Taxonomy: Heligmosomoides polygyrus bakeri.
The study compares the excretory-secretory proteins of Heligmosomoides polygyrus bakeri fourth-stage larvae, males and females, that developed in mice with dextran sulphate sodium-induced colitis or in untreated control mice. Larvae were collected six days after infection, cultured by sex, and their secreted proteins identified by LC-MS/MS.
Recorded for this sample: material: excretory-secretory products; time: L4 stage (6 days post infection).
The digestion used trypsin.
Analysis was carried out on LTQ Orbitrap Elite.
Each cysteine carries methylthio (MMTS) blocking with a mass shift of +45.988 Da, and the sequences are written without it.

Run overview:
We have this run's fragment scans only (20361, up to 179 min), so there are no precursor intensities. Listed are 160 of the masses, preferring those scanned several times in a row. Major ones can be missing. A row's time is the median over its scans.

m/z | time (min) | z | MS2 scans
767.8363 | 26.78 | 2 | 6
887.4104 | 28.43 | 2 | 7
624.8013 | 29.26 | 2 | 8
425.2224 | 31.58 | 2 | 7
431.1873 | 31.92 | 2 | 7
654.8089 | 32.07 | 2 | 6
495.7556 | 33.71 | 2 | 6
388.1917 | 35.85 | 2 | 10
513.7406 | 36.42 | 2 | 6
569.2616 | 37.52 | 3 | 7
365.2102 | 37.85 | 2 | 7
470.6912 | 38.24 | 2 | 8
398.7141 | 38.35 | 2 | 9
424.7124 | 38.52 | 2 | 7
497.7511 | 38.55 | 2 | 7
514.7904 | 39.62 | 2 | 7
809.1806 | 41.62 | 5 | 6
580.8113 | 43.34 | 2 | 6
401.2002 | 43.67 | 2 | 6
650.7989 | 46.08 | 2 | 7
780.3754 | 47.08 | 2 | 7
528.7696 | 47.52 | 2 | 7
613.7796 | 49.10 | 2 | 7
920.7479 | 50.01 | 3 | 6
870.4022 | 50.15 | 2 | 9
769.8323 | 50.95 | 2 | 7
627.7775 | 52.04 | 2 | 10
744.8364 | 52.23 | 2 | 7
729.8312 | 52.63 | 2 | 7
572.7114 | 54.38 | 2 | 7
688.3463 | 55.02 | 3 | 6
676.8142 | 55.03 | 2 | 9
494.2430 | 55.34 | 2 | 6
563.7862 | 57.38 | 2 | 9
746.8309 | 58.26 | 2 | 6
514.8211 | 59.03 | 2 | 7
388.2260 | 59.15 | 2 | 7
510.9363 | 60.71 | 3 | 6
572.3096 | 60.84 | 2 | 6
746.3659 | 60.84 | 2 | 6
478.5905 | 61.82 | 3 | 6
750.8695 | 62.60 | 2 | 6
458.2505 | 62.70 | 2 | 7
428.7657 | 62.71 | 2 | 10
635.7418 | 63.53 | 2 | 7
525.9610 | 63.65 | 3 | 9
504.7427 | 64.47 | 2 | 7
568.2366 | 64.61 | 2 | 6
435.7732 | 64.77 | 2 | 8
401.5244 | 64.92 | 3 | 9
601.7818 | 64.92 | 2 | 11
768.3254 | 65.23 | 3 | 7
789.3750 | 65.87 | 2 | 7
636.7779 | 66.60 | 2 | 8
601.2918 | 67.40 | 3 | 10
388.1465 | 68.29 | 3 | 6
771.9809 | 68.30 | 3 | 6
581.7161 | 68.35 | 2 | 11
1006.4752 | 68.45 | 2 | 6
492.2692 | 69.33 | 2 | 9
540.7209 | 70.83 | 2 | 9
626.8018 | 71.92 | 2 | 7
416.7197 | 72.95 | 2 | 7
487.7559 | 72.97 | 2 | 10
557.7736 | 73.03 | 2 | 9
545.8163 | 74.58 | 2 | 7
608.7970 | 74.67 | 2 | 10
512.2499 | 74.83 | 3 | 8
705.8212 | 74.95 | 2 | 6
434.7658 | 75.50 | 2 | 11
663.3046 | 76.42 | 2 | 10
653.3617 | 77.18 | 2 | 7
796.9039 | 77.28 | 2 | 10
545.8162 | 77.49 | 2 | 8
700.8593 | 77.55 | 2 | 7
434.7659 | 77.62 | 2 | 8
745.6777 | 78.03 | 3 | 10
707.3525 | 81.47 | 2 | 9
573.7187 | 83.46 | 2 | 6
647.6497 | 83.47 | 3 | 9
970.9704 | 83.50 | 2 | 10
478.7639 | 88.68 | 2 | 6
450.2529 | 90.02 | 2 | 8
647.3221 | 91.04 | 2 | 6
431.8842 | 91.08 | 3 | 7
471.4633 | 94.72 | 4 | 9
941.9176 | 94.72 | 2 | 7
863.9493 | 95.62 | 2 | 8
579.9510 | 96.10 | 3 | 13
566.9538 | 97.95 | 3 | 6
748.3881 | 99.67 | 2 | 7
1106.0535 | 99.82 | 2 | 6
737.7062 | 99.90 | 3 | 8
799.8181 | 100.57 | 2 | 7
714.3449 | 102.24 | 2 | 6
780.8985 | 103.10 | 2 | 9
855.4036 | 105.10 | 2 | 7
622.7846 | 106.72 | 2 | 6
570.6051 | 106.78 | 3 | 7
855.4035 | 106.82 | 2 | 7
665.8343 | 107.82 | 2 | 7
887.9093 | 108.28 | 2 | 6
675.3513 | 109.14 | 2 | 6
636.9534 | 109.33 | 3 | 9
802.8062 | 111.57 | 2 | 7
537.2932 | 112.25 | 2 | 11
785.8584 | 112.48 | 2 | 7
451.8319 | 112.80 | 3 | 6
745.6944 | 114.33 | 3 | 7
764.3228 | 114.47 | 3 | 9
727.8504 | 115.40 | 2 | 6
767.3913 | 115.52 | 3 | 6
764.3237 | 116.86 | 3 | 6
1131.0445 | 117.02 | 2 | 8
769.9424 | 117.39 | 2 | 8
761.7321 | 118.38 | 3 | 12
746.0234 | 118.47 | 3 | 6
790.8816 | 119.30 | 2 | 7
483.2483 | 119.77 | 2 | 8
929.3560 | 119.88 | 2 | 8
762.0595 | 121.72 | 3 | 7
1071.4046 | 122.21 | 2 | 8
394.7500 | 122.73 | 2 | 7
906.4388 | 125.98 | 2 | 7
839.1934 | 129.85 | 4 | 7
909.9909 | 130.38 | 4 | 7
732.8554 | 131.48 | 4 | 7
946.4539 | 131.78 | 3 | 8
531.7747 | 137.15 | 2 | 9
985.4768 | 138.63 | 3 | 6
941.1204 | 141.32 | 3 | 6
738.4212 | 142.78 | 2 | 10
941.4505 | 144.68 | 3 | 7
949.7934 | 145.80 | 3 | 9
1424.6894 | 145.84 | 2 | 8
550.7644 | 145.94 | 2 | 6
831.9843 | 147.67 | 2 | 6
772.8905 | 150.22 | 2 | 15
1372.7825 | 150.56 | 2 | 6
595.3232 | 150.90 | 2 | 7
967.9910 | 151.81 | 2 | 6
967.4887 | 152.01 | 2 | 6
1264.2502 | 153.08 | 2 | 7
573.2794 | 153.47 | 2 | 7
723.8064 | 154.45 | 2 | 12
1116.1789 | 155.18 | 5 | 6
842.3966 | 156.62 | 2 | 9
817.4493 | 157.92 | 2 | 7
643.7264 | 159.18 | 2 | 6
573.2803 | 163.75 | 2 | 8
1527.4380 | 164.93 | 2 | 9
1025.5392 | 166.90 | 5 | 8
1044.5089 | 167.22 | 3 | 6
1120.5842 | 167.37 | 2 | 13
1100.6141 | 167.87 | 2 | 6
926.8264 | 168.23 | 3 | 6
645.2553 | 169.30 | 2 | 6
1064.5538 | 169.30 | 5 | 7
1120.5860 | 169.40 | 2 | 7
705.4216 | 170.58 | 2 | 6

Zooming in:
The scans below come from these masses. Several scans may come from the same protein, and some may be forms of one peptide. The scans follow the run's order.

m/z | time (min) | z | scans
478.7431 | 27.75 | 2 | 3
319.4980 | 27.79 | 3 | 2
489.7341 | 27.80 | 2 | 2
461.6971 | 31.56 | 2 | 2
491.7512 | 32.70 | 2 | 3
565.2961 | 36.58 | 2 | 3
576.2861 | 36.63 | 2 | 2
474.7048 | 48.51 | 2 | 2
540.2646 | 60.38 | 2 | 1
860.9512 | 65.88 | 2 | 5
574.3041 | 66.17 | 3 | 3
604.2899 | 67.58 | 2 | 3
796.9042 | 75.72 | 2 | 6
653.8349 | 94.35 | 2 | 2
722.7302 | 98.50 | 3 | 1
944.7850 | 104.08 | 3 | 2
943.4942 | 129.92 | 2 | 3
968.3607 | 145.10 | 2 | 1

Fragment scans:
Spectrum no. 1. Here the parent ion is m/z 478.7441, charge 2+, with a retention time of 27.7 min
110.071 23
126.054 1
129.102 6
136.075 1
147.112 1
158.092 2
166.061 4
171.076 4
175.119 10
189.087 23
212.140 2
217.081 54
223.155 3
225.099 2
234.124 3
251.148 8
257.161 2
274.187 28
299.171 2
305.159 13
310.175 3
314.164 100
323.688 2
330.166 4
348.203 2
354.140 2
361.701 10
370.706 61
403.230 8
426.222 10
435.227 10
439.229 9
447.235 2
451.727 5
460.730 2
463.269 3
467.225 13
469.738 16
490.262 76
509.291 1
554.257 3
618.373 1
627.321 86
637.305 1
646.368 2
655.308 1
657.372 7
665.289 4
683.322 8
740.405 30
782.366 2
Possible identities:
- SEIHSEVR [high]
Source protein: Ground-like domain-containing protein (HPBE_LOCUS11975, A0A3P8CQW0)
Fragment annotation:
110.071 → immonium H
158.092 → y1-NH3
175.119 → y1
189.087 → a2
217.081 → b2
223.155 → internal IH-CO
225.099 → internal HS
251.148 → internal IH
257.161 → y2-NH3
274.187 → y2
305.159 → y5-H2O++
314.164 → y5++
330.166 → b3
354.140 → internal HSE
361.701 → y6-H2O++
370.706 → y6++
403.230 → y3
426.222 → y7-H2O++
435.227 → y7++
439.229 → a4
467.225 → b4
469.738 → prec-H2O++
490.262 → y4
554.257 → b5
627.321 → y5
665.289 → b6-H2O
740.405 → y6
782.366 → b7

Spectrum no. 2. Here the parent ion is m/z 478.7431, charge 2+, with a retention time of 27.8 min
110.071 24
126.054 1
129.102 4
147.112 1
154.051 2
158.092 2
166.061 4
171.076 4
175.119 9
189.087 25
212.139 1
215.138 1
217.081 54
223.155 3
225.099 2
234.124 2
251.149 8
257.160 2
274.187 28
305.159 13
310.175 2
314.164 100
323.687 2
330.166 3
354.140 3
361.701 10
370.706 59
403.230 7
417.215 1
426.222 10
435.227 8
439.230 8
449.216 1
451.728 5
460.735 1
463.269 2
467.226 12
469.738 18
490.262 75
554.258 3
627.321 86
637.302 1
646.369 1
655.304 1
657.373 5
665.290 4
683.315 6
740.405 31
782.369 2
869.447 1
Same precursor as scan 1 and at about the same time. Recurring here: scan 1's y2, y3, y4, y5, y5++, y6, y6++ and y7++.
Possible identities:
- SEIHSEVR [high]
Source protein: Ground-like domain-containing protein (HPBE_LOCUS11975, A0A3P8CQW0)
Fragment annotation:
110.071 → immonium H
158.092 → y1-NH3
175.119 → y1
189.087 → a2
217.081 → b2
223.155 → internal IH-CO
225.099 → internal HS
251.149 → internal IH
257.160 → y2-NH3
274.187 → y2
305.159 → y5-H2O++
314.164 → y5++
330.166 → b3
354.140 → internal HSE
361.701 → y6-H2O++
370.706 → y6++
403.230 → y3
426.222 → y7-H2O++
435.227 → y7++
439.230 → a4
449.216 → b4-H2O
467.226 → b4
469.738 → prec-H2O++
490.262 → y4
554.258 → b5
627.321 → y5
665.290 → b6-H2O
740.405 → y6
782.369 → b7
869.447 → y7

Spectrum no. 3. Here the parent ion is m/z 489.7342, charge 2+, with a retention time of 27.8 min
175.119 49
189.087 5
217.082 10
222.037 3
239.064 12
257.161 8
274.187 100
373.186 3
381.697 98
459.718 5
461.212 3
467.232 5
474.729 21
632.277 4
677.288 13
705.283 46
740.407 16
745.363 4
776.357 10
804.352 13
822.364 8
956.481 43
Against scan 1, the neutral mass is about 21.98 Da heavier. Recurring here: scan 1's b2, y1 and y2. Shifted by that mass, divided by the ion's charge: that scan's b7 to 804.352, y6++ to 381.697.
Possible identities:
- SEIHSEVR with a sodium ion in place of a proton (+21.982 Da) (unlocalised) [fairly high]
Source protein: Ground-like domain-containing protein (HPBE_LOCUS11975, A0A3P8CQW0)
Fragment annotation:
175.119 → y1
189.087 → a2
217.082 → b2
239.064 → internal SE[Cation:Na]
257.161 → y2-NH3
274.187 → y2
373.186 → y6-NH3++
381.697 → y6++
632.277 → y5-NH3
677.288 → a6
705.283 → b6
745.363 → y6-NH3
776.357 → a7
804.352 → b7

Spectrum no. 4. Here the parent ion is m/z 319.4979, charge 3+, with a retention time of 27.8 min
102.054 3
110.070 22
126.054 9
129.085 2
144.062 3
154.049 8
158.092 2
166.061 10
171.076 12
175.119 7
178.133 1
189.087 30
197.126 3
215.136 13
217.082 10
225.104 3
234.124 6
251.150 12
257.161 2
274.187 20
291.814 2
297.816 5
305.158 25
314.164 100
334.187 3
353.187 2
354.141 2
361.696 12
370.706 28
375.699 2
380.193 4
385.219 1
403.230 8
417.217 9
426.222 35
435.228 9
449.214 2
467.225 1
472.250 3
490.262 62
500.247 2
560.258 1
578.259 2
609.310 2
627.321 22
Same neutral mass as scan 2, in a different charge state and at about the same time. Shared peaks include that scan's y1, y2, y3, y4, y5, y5++, y6++ and y7++.
Possible identities:
- SEIHSEVR [high]
Source protein: Ground-like domain-containing protein (HPBE_LOCUS11975, A0A3P8CQW0)
Fragment annotation:
102.054 → immonium E
110.070 → immonium H
129.085 → y2-NH3++
158.092 → y1-NH3
175.119 → y1
189.087 → a2
217.082 → b2
251.150 → internal IH
257.161 → y2-NH3
274.187 → y2
305.158 → y5-H2O++
314.164 → y5++
354.141 → internal HSE
370.706 → y6++
380.193 → internal EIH
385.219 → y3-H2O
403.230 → y3
426.222 → y7-H2O++
435.228 → y7++
449.214 → b4-H2O
467.225 → b4
472.250 → y4-H2O
490.262 → y4
609.310 → y5-H2O
627.321 → y5

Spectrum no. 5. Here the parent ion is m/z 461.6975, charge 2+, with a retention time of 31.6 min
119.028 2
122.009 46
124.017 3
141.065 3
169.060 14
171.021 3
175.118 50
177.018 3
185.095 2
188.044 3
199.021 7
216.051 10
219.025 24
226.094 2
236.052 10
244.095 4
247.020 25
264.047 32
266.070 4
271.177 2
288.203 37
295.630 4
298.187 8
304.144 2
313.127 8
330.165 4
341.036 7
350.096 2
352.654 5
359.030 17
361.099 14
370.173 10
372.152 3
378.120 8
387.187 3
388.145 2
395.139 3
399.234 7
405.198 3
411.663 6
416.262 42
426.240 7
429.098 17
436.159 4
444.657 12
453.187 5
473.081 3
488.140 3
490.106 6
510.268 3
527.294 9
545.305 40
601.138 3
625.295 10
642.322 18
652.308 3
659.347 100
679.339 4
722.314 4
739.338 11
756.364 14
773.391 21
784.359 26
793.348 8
Possible identities:
- CNNEQLR [high]
Source protein: Ground-like domain-containing protein (HPBE_LOCUS11975, A0A3P8CQW0)
Fragment annotation:
122.009 → a1
175.118 → y1
236.052 → a2
244.095 → internal NE
247.020 → b2-NH3
264.047 → b2
271.177 → y2-NH3
288.203 → y2
350.096 → a3
372.152 → internal NEQ
399.234 → y3-NH3
416.262 → y3
453.187 → prec-NH3++
490.106 → b4-NH3
527.294 → y4-H2O
545.305 → y4
642.322 → y5-NH3
659.347 → y5
756.364 → y6-NH3
773.391 → y6

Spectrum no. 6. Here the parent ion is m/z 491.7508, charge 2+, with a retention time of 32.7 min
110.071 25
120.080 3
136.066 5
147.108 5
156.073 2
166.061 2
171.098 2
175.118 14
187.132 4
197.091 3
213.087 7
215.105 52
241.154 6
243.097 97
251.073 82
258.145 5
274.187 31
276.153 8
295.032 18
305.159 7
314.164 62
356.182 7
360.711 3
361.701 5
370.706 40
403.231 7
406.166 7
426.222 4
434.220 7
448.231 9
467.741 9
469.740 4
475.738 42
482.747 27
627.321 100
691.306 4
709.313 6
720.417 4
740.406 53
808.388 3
Possible identities:
- [Delta:H(2)C(2)]-SEIHSEVR [low]
Source protein: Ground-like domain-containing protein (HPBE_LOCUS11975, A0A3P8CQW0), if the peptide is right
Fragment annotation:
110.071 → immonium H
175.118 → y1
215.105 → a2
243.097 → b2
274.187 → y2
305.159 → y5-H2O++
314.164 → y5++
356.182 → b3
361.701 → y6-H2O++
370.706 → y6++
403.231 → y3
426.222 → y7-H2O++
482.747 → prec-H2O++
627.321 → y5
691.306 → b6-H2O
709.313 → b6
740.406 → y6
808.388 → b7

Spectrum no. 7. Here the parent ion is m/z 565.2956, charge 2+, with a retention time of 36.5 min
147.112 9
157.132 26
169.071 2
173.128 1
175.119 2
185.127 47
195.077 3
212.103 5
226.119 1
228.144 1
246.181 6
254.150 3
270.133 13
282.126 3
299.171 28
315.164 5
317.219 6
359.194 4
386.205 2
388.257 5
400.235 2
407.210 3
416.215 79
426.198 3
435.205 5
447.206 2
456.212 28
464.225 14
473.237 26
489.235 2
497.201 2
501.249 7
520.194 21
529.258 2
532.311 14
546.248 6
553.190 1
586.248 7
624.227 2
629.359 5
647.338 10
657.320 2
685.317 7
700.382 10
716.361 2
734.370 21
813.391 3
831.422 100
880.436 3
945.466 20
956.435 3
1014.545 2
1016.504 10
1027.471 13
Possible identities:
- LANPSDGSAAVK [high]
Source protein: Venom allergen/ancylostoma secreted protein-like 12 (G4XWY0)
Fragment annotation:
147.112 → y1
157.132 → a2
185.127 → b2
212.103 → internal NP
246.181 → y2
299.171 → b3
315.164 → y7-H2O++
317.219 → y3
388.257 → y4
407.210 → y9-H2O++
416.215 → y9++
473.237 → y10++
532.311 → y6
647.338 → y7
716.361 → y8-H2O
734.370 → y8
831.422 → y9
945.466 → y10
1016.504 → y11

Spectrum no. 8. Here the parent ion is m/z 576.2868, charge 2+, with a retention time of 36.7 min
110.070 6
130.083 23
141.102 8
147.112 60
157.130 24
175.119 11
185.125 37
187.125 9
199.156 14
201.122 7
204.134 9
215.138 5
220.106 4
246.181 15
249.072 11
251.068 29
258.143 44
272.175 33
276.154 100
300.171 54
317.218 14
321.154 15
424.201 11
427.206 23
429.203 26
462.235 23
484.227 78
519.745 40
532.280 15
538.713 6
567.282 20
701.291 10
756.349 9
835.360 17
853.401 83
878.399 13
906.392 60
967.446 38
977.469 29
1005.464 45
Relative to scan 7, this peptide measures about 21.98 Da heavier. Recurring here: that scan's y1, y2 and y3. Shifted by that mass, divided by the ion's charge: that scan's y8 to 756.349, y9 to 853.401, y9++ to 427.206, y10 to 967.446, y10++ to 484.227.
Possible identities:
- LANPSDGSAAVK + a sodium ion in place of a proton (+21.982 Da) (site open) [fairly high]
Source protein: Venom allergen/ancylostoma secreted protein-like 12 (G4XWY0)
Fragment annotation:
147.112 → y1
246.181 → y2
258.143 → y6-NH3++
317.218 → y3
427.206 → y9++
484.227 → y10++
519.745 → y11++
567.282 → prec-H2O++
756.349 → y8
835.360 → b9
853.401 → y9
878.399 → a10
906.392 → b10
967.446 → y10
977.469 → a11
1005.464 → b11

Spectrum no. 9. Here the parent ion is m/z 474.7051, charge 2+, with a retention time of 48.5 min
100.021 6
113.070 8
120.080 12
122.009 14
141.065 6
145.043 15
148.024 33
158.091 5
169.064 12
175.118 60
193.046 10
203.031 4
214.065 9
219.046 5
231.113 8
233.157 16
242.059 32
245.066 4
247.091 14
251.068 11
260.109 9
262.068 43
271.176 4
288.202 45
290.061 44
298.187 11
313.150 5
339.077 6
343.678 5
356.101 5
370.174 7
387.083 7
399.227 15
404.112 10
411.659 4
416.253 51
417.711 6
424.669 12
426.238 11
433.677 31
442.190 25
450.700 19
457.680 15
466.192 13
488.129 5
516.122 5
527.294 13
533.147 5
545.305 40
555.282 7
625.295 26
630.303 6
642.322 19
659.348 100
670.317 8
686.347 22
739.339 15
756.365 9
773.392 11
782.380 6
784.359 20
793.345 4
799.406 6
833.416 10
Relative to scan 5, the neutral mass is about 26.02 Da heavier. Recurring here: that scan's y1, y2, y4, y5 and y6. Shifted by that mass: scan 5's b2 to 290.061.
Possible identities:
- [Delta:H(2)C(2)]-CNNEQLR [fairly high]
Source protein: Ground-like domain-containing protein (HPBE_LOCUS11975, A0A3P8CQW0)
Fragment annotation:
148.024 → a1
158.091 → y1-NH3
175.118 → y1
262.068 → a2
271.176 → y2-NH3
288.202 → y2
290.061 → b2
387.083 → b3-NH3
399.227 → y3-NH3
404.112 → b3
466.192 → prec-NH3++
516.122 → b4-NH3
527.294 → y4-H2O
533.147 → b4
545.305 → y4
642.322 → y5-NH3
659.348 → y5
756.365 → y6-NH3
773.392 → y6

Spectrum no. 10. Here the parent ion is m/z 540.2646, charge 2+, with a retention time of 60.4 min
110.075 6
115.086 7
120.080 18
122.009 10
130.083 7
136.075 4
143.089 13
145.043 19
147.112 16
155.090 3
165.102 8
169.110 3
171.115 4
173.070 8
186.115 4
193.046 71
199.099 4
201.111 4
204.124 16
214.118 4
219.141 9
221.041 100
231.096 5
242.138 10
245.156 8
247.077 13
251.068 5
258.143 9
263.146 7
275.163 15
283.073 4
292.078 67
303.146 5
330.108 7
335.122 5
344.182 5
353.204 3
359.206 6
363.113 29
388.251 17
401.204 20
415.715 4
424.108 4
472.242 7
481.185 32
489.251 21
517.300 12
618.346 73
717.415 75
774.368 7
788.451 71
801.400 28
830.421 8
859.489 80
Possible identities:
- CAAAVTELQK [high]
Source protein: Tubulin-specific chaperone A (HPBE_LOCUS13874, A0A183FYV8)
Fragment annotation:
122.009 → a1
147.112 → y1
171.115 → internal AV
193.046 → a2
214.118 → internal AAA
221.041 → b2
231.096 → internal TE
258.143 → y2-NH3
292.078 → b3
335.122 → a4
344.182 → internal TEL
359.206 → y6++
363.113 → b4
388.251 → y3
401.204 → internal AVTE
472.242 → internal TELQ
517.300 → y4
618.346 → y5
717.415 → y6
788.451 → y7
859.489 → y8

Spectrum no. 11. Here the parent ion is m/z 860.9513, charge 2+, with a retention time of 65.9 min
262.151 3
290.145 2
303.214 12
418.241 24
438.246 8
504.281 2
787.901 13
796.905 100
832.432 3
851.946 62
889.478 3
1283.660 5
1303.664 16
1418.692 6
Possible identities:
- [Gln->pyro-Glu]-QAVRPPAEIVGSDDRK [fairly high]
Source protein: Ground-like domain-containing protein (HPBE_LOCUS11975, A0A3P8CQW0)
Fragment annotation:
303.214 → y2
418.241 → y3
438.246 → b4
787.901 → b15++
832.432 → b8
851.946 → prec-H2O++
889.478 → y8
1283.660 → y12
1303.664 → b13
1418.692 → b14

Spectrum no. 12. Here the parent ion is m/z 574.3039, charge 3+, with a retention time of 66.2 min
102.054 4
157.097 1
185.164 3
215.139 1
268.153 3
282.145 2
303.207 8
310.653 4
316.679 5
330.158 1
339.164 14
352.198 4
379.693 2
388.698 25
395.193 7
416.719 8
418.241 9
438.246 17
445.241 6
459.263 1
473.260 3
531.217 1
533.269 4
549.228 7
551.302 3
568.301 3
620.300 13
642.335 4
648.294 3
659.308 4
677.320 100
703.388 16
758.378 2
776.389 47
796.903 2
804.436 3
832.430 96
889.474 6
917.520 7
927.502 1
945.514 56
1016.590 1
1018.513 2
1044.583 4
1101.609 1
The same neutral mass as scan 11, in a different charge state and at about the same time. Shared peaks include that scan's b4, b8, y3 and y8.
Possible identities:
- [Gln->pyro-Glu]-QAVRPPAEIVGSDDRK [high]
Source protein: Ground-like domain-containing protein (HPBE_LOCUS11975, A0A3P8CQW0)
Fragment annotation:
102.054 → immonium E
157.097 → internal VG
268.153 → b5++
282.145 → b3
310.653 → y5++
316.679 → b6++
330.158 → y6-H2O++
339.164 → y6++
352.198 → b7++
379.693 → y7-H2O++
388.698 → y7++
395.193 → internal PPAE
416.719 → b8++
418.241 → y3
438.246 → b4
445.241 → y8++
473.260 → b9++
533.269 → y4
551.302 → b11++
568.301 → prec-H2O+++
620.300 → y5
642.335 → y12++
659.308 → y6-H2O
677.320 → y6
703.388 → b7
758.378 → y7-H2O
776.389 → y7
804.436 → a8
832.430 → b8
889.474 → y8
917.520 → a9
927.502 → b9-H2O
945.514 → b9
1016.590 → a10
1018.513 → y9
1044.583 → b10
1101.609 → b11

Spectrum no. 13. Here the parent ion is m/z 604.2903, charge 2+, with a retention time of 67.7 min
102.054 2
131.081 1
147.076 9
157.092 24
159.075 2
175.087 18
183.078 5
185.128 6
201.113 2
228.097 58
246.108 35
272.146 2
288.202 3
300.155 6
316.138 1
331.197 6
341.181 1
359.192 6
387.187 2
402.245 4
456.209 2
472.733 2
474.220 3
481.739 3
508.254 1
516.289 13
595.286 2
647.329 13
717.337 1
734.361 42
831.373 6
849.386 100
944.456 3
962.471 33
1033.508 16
Possible identities:
- SSALDSMNNIR [high]
Source protein: Venom allergen/ancylostoma secreted protein-like 12 (G4XWY0)
Fragment annotation:
131.081 → internal SA-CO
147.076 → a2
159.075 → internal SA
185.128 → internal AL
228.097 → b3-H2O
246.108 → b3
288.202 → y2
300.155 → internal ALD
331.197 → a4
341.181 → b4-H2O
359.192 → b4
387.187 → internal SALD
402.245 → y3
456.209 → b5-H2O
472.733 → y8-H2O++
474.220 → b5
481.739 → y8++
508.254 → y9-H2O++
516.289 → y4
595.286 → prec-H2O++
647.329 → y5
717.337 → y6-NH3
734.361 → y6
831.373 → y7-H2O
849.386 → y7
944.456 → y8-H2O
962.471 → y8
1033.508 → y9

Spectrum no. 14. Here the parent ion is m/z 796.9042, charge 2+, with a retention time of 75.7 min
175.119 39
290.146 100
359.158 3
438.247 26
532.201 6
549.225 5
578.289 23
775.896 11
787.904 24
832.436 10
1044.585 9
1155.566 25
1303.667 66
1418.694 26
Relative to scan 11, this peptide measures about 128.09 Da lighter. Shared peaks include scan 11's b4, b8, b13 and b14. Moved by the same mass: that scan's y2 to 175.119 (y1 here), y3 to 290.146 (y2 here), y12 to 1155.566 (y11 here).
Possible identities:
- [Gln->pyro-Glu]-QAVRPPAEIVGSDDR [fairly high]
Source protein: Ground-like domain-containing protein (HPBE_LOCUS11975, A0A3P8CQW0)
Fragment annotation:
175.119 → y1
290.146 → y2
359.158 → internal VGSD
438.247 → b4
532.201 → y5-NH3
549.225 → y5
578.289 → y11++
787.904 → prec-H2O++
832.436 → b8
1044.585 → b10
1155.566 → y11
1303.667 → b13
1418.694 → b14

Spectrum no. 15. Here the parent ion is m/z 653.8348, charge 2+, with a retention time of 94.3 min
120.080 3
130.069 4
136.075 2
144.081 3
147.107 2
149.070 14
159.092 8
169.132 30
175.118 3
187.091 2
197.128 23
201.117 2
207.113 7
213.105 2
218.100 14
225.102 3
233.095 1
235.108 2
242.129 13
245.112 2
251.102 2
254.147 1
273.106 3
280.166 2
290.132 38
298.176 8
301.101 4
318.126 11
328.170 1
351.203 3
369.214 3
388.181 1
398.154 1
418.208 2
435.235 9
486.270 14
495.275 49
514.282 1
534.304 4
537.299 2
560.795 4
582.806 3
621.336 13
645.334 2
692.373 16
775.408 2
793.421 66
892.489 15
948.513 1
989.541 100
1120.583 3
Possible identities:
- WMPVTASVPYR [high]
Source protein: Venom allergen/ancylostoma secreted protein-like 12 (G4XWY0)
Fragment annotation:
136.075 → immonium Y
159.092 → immonium W
169.132 → internal PV-CO
175.118 → y1
197.128 → internal PV
280.166 → internal PVT-H2O
290.132 → a2
298.176 → internal PVT
318.126 → b2
328.170 → internal MPV
369.214 → internal PVTA
418.208 → y3-NH3
435.235 → y3
486.270 → y9-H2O++
495.275 → y9++
534.304 → y4
560.795 → y10++
621.336 → y5
692.373 → y6
775.408 → y7-H2O
793.421 → y7
892.489 → y8
989.541 → y9
1120.583 → y10

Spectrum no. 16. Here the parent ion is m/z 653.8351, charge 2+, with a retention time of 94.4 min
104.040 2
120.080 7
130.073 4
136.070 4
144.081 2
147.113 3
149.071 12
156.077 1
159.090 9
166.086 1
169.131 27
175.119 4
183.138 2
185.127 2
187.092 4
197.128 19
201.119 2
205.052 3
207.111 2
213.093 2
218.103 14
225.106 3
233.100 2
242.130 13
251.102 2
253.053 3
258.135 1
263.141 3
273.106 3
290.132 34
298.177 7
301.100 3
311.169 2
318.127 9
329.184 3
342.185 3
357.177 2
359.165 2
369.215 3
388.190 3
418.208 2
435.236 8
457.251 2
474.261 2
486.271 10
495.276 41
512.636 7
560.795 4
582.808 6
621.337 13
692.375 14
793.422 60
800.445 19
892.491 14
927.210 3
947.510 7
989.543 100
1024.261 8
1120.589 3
The same precursor as scan 15 and at about the same time. Shared peaks include that scan's y5, y6, y7, y8, y9, y9++, y10 and y10++.
Possible identities:
- WMPVTASVPYR [high]
Source protein: Venom allergen/ancylostoma secreted protein-like 12 (G4XWY0)
Fragment annotation:
159.090 → immonium W
175.119 → y1
197.128 → internal PV
290.132 → a2
298.177 → internal PVT
311.169 → y5++
318.127 → b2
369.215 → internal PVTA
418.208 → y3-NH3
435.236 → y3
486.271 → y9-H2O++
495.276 → y9++
560.795 → y10++
621.337 → y5
692.375 → y6
793.422 → y7
892.491 → y8
989.543 → y9
1120.589 → y10

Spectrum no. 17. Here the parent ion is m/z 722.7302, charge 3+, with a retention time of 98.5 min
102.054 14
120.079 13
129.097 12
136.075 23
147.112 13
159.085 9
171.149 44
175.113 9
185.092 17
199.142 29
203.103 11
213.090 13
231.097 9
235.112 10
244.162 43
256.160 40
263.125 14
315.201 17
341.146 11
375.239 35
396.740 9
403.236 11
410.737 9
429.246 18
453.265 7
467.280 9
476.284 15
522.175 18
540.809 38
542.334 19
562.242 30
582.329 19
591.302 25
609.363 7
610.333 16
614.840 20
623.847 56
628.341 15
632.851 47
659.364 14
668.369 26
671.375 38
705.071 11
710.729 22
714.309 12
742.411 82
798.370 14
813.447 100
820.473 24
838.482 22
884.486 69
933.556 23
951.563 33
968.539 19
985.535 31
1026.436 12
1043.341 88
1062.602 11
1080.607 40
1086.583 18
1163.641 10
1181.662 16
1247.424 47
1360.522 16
Possible identities:
- ETQLRPILETTAAAEINAPK [high]
Source protein: Aspartyl aminopeptidase (HPBE_LOCUS21784, A0A3P8D9G3)
Fragment annotation:
102.054 → a1
147.112 → y1
203.103 → a2
213.090 → b2-H2O
231.097 → b2
244.162 → y2
315.201 → y3
341.146 → b3-H2O
410.737 → b7-H2O++
429.246 → y4
467.280 → b8-H2O++
476.284 → b8++
540.809 → b9++
542.334 → y5
582.329 → b10-H2O++
610.333 → b5-H2O
628.341 → b5
632.851 → b11-H2O++
668.369 → b12-H2O++
671.375 → y6
742.411 → y7
813.447 → y8
820.473 → b7-H2O
838.482 → b7
884.486 → y9
933.556 → b8-H2O
951.563 → b8
968.539 → y18++
985.535 → y10
1062.602 → b9-H2O
1080.607 → b9
1086.583 → y11
1163.641 → b10-H2O
1181.662 → b10

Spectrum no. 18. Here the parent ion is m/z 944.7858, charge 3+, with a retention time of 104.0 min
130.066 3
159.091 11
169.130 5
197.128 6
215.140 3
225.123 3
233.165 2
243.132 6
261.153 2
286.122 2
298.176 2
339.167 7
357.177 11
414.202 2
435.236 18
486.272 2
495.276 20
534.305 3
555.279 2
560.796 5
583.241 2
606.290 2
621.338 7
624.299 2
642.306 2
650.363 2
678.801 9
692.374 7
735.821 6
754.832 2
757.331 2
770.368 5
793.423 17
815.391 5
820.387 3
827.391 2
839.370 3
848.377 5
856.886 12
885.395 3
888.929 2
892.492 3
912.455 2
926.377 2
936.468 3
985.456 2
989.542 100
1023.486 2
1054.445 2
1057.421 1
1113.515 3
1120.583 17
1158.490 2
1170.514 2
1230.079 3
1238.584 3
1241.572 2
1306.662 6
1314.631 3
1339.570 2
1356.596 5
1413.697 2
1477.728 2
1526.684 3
Relative to scan 16, this peptide measures about 1525.68 Da heavier. The peaks in common include scan 16's y5, y6, y7, y8, y9, y9++, y10 and y10++.
Possible identities:
- ELNPTSQGGTQQNGNWMPVTASVPYR [high]
Source protein: Venom allergen/ancylostoma secreted protein-like 12 (G4XWY0)
Fragment annotation:
159.091 → immonium W
197.128 → internal PV
215.140 → a2
225.123 → b2-H2O
243.132 → b2
298.176 → internal PVT
339.167 → b3-H2O
357.177 → b3
435.236 → y3
486.272 → y9-H2O++
495.276 → y9++
534.305 → y4
555.279 → b5
560.796 → y10++
621.338 → y5
624.299 → b6-H2O
642.306 → b6
692.374 → y6
770.368 → b7
793.423 → y7
827.391 → b8
892.492 → y8
985.456 → b10
989.542 → y9
1023.486 → y19-NH3++
1113.515 → b11
1120.583 → y10
1230.079 → y23-NH3++
1238.584 → y23++
1241.572 → b12
1306.662 → y11
1477.728 → y13
1526.684 → b15

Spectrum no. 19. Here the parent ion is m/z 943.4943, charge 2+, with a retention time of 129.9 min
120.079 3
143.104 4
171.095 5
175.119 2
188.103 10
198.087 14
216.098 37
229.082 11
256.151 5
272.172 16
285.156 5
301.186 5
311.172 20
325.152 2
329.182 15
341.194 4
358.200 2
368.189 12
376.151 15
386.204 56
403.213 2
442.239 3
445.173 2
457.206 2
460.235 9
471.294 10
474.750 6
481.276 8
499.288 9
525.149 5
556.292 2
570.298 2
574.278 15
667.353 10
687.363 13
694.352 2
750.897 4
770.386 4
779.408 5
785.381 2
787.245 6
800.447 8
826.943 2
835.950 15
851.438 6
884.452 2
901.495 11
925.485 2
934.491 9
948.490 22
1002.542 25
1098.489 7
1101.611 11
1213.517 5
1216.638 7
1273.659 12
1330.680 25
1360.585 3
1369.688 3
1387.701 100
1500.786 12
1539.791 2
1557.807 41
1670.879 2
Possible identities:
- NTIGIGGGDVTTLLNGMPR [high]
Source protein: SCP domain-containing protein (HPBE_LOCUS18681, A0A183G9Q1)
Fragment annotation:
175.119 → y1
188.103 → a2
198.087 → b2-H2O
216.098 → b2
272.172 → y2
285.156 → internal LNG
301.186 → a3
311.172 → b3-H2O
329.182 → b3
368.189 → b4-H2O
386.204 → b4
403.213 → y3
460.235 → y4
471.294 → a5
481.276 → b5-H2O
499.288 → b5
574.278 → y5
687.363 → y6
694.352 → y14++
750.897 → y15++
779.408 → y16++
785.381 → b9
800.447 → y7
826.943 → y17-H2O++
835.950 → y17++
884.452 → b10
901.495 → y8
934.491 → prec-H2O++
1002.542 → y9
1101.611 → y10
1216.638 → y11
1273.659 → y12
1330.680 → y13
1369.688 → y14-H2O
1387.701 → y14
1500.786 → y15
1539.791 → y16-H2O
1557.807 → y16
1670.879 → y17

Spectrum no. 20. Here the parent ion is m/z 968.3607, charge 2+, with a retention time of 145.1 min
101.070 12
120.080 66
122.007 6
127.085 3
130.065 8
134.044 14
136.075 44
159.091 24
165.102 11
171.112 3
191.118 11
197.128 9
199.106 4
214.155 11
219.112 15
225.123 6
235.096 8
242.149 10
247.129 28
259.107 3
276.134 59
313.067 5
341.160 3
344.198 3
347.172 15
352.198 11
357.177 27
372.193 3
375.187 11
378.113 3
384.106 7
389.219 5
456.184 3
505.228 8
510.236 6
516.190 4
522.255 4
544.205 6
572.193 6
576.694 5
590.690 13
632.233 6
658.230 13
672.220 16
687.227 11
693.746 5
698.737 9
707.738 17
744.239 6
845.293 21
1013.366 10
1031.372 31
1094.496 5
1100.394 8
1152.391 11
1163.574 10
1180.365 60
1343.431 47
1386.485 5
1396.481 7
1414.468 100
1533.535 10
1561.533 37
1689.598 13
Possible identities:
- CLDGHDGTWCYAFQID [high]
Source protein: Ground-like domain-containing protein (HPBE_LOCUS11975, A0A3P8CQW0)
Fragment annotation:
101.070 → immonium Q
120.080 → immonium F
134.044 → y1
136.075 → immonium Y
159.091 → immonium W
191.118 → internal AF-CO
214.155 → internal QI-CO
219.112 → internal AF
235.096 → a2
242.149 → internal QI
247.129 → y2
276.134 → internal FQ
313.067 → internal CY
347.172 → internal AFQ
357.177 → y3-H2O
375.187 → y3
378.113 → b3
384.106 → internal CYA
389.219 → internal FQI
505.228 → y4-NH3
510.236 → internal YAFQ
516.190 → b9++
522.255 → y4
544.205 → a5
572.193 → b5
590.690 → b10++
672.220 → b11++
687.227 → b6
698.737 → b12-H2O++
707.738 → b12++
744.239 → b7
845.293 → b8
1013.366 → b9-H2O
1031.372 → b9
1180.365 → b10
1343.431 → b11
1414.468 → b12
1533.535 → a13
1561.533 → b13
1689.598 → b14

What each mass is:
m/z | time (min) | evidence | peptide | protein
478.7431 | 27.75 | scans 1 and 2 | SEIHSEVR | Ground-like domain-containing protein (A0A3P8CQW0)
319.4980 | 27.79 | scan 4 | SEIHSEVR | Ground-like domain-containing protein (A0A3P8CQW0)
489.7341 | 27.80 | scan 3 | SEIHSEVR with a sodium ion in place of a proton (+21.982 Da) (unlocalised) | Ground-like domain-containing protein (A0A3P8CQW0)
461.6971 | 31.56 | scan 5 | CNNEQLR | Ground-like domain-containing protein (A0A3P8CQW0)
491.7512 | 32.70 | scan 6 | [Delta:H(2)C(2)]-SEIHSEVR (only a guess) | Ground-like domain-containing protein (A0A3P8CQW0), if the peptide is right
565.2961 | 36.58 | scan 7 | LANPSDGSAAVK | Venom allergen/ancylostoma secreted protein-like 12 (G4XWY0)
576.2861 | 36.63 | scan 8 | LANPSDGSAAVK with a sodium ion in place of a proton (+21.982 Da); the site is not settled | Venom allergen/ancylostoma secreted protein-like 12 (G4XWY0)
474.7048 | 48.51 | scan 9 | [Delta:H(2)C(2)]-CNNEQLR | Ground-like domain-containing protein (A0A3P8CQW0)
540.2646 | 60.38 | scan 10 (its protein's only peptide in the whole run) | CAAAVTELQK | Tubulin-specific chaperone A (A0A183FYV8) (rests on one peptide)
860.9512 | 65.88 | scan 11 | [Gln->pyro-Glu]-QAVRPPAEIVGSDDRK | Ground-like domain-containing protein (A0A3P8CQW0)
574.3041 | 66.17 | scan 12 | [Gln->pyro-Glu]-QAVRPPAEIVGSDDRK | Ground-like domain-containing protein (A0A3P8CQW0)
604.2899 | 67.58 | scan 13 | SSALDSMNNIR | Venom allergen/ancylostoma secreted protein-like 12 (G4XWY0)
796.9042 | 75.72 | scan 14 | [Gln->pyro-Glu]-QAVRPPAEIVGSDDR | Ground-like domain-containing protein (A0A3P8CQW0)
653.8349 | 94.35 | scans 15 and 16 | WMPVTASVPYR | Venom allergen/ancylostoma secreted protein-like 12 (G4XWY0)
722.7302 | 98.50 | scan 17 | ETQLRPILETTAAAEINAPK | Aspartyl aminopeptidase (A0A3P8D9G3)
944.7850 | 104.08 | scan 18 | ELNPTSQGGTQQNGNWMPVTASVPYR | Venom allergen/ancylostoma secreted protein-like 12 (G4XWY0)
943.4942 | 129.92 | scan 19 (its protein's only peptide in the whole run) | NTIGIGGGDVTTLLNGMPR | SCP domain-containing protein (A0A183G9Q1) (rests on one peptide)
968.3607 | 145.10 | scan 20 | CLDGHDGTWCYAFQID | Ground-like domain-containing protein (A0A3P8CQW0)

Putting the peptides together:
- Scans 1, 2, 3, 4, 5, 9, 11, 12, 14 and 20: 5 peptides of Ground-like domain-containing protein (HPBE_LOCUS11975, A0A3P8CQW0). These scans cover residues 63-85, 101-108 and 134-149 of its 149 residues. Scan 6 may belong here too.
- Scans 7, 8, 13, 15, 16 and 18: 4 peptides of Venom allergen/ancylostoma secreted protein-like 12 (G4XWY0). These scans cover residues 42-52, 132-143 and 324-349 of its 453 residues.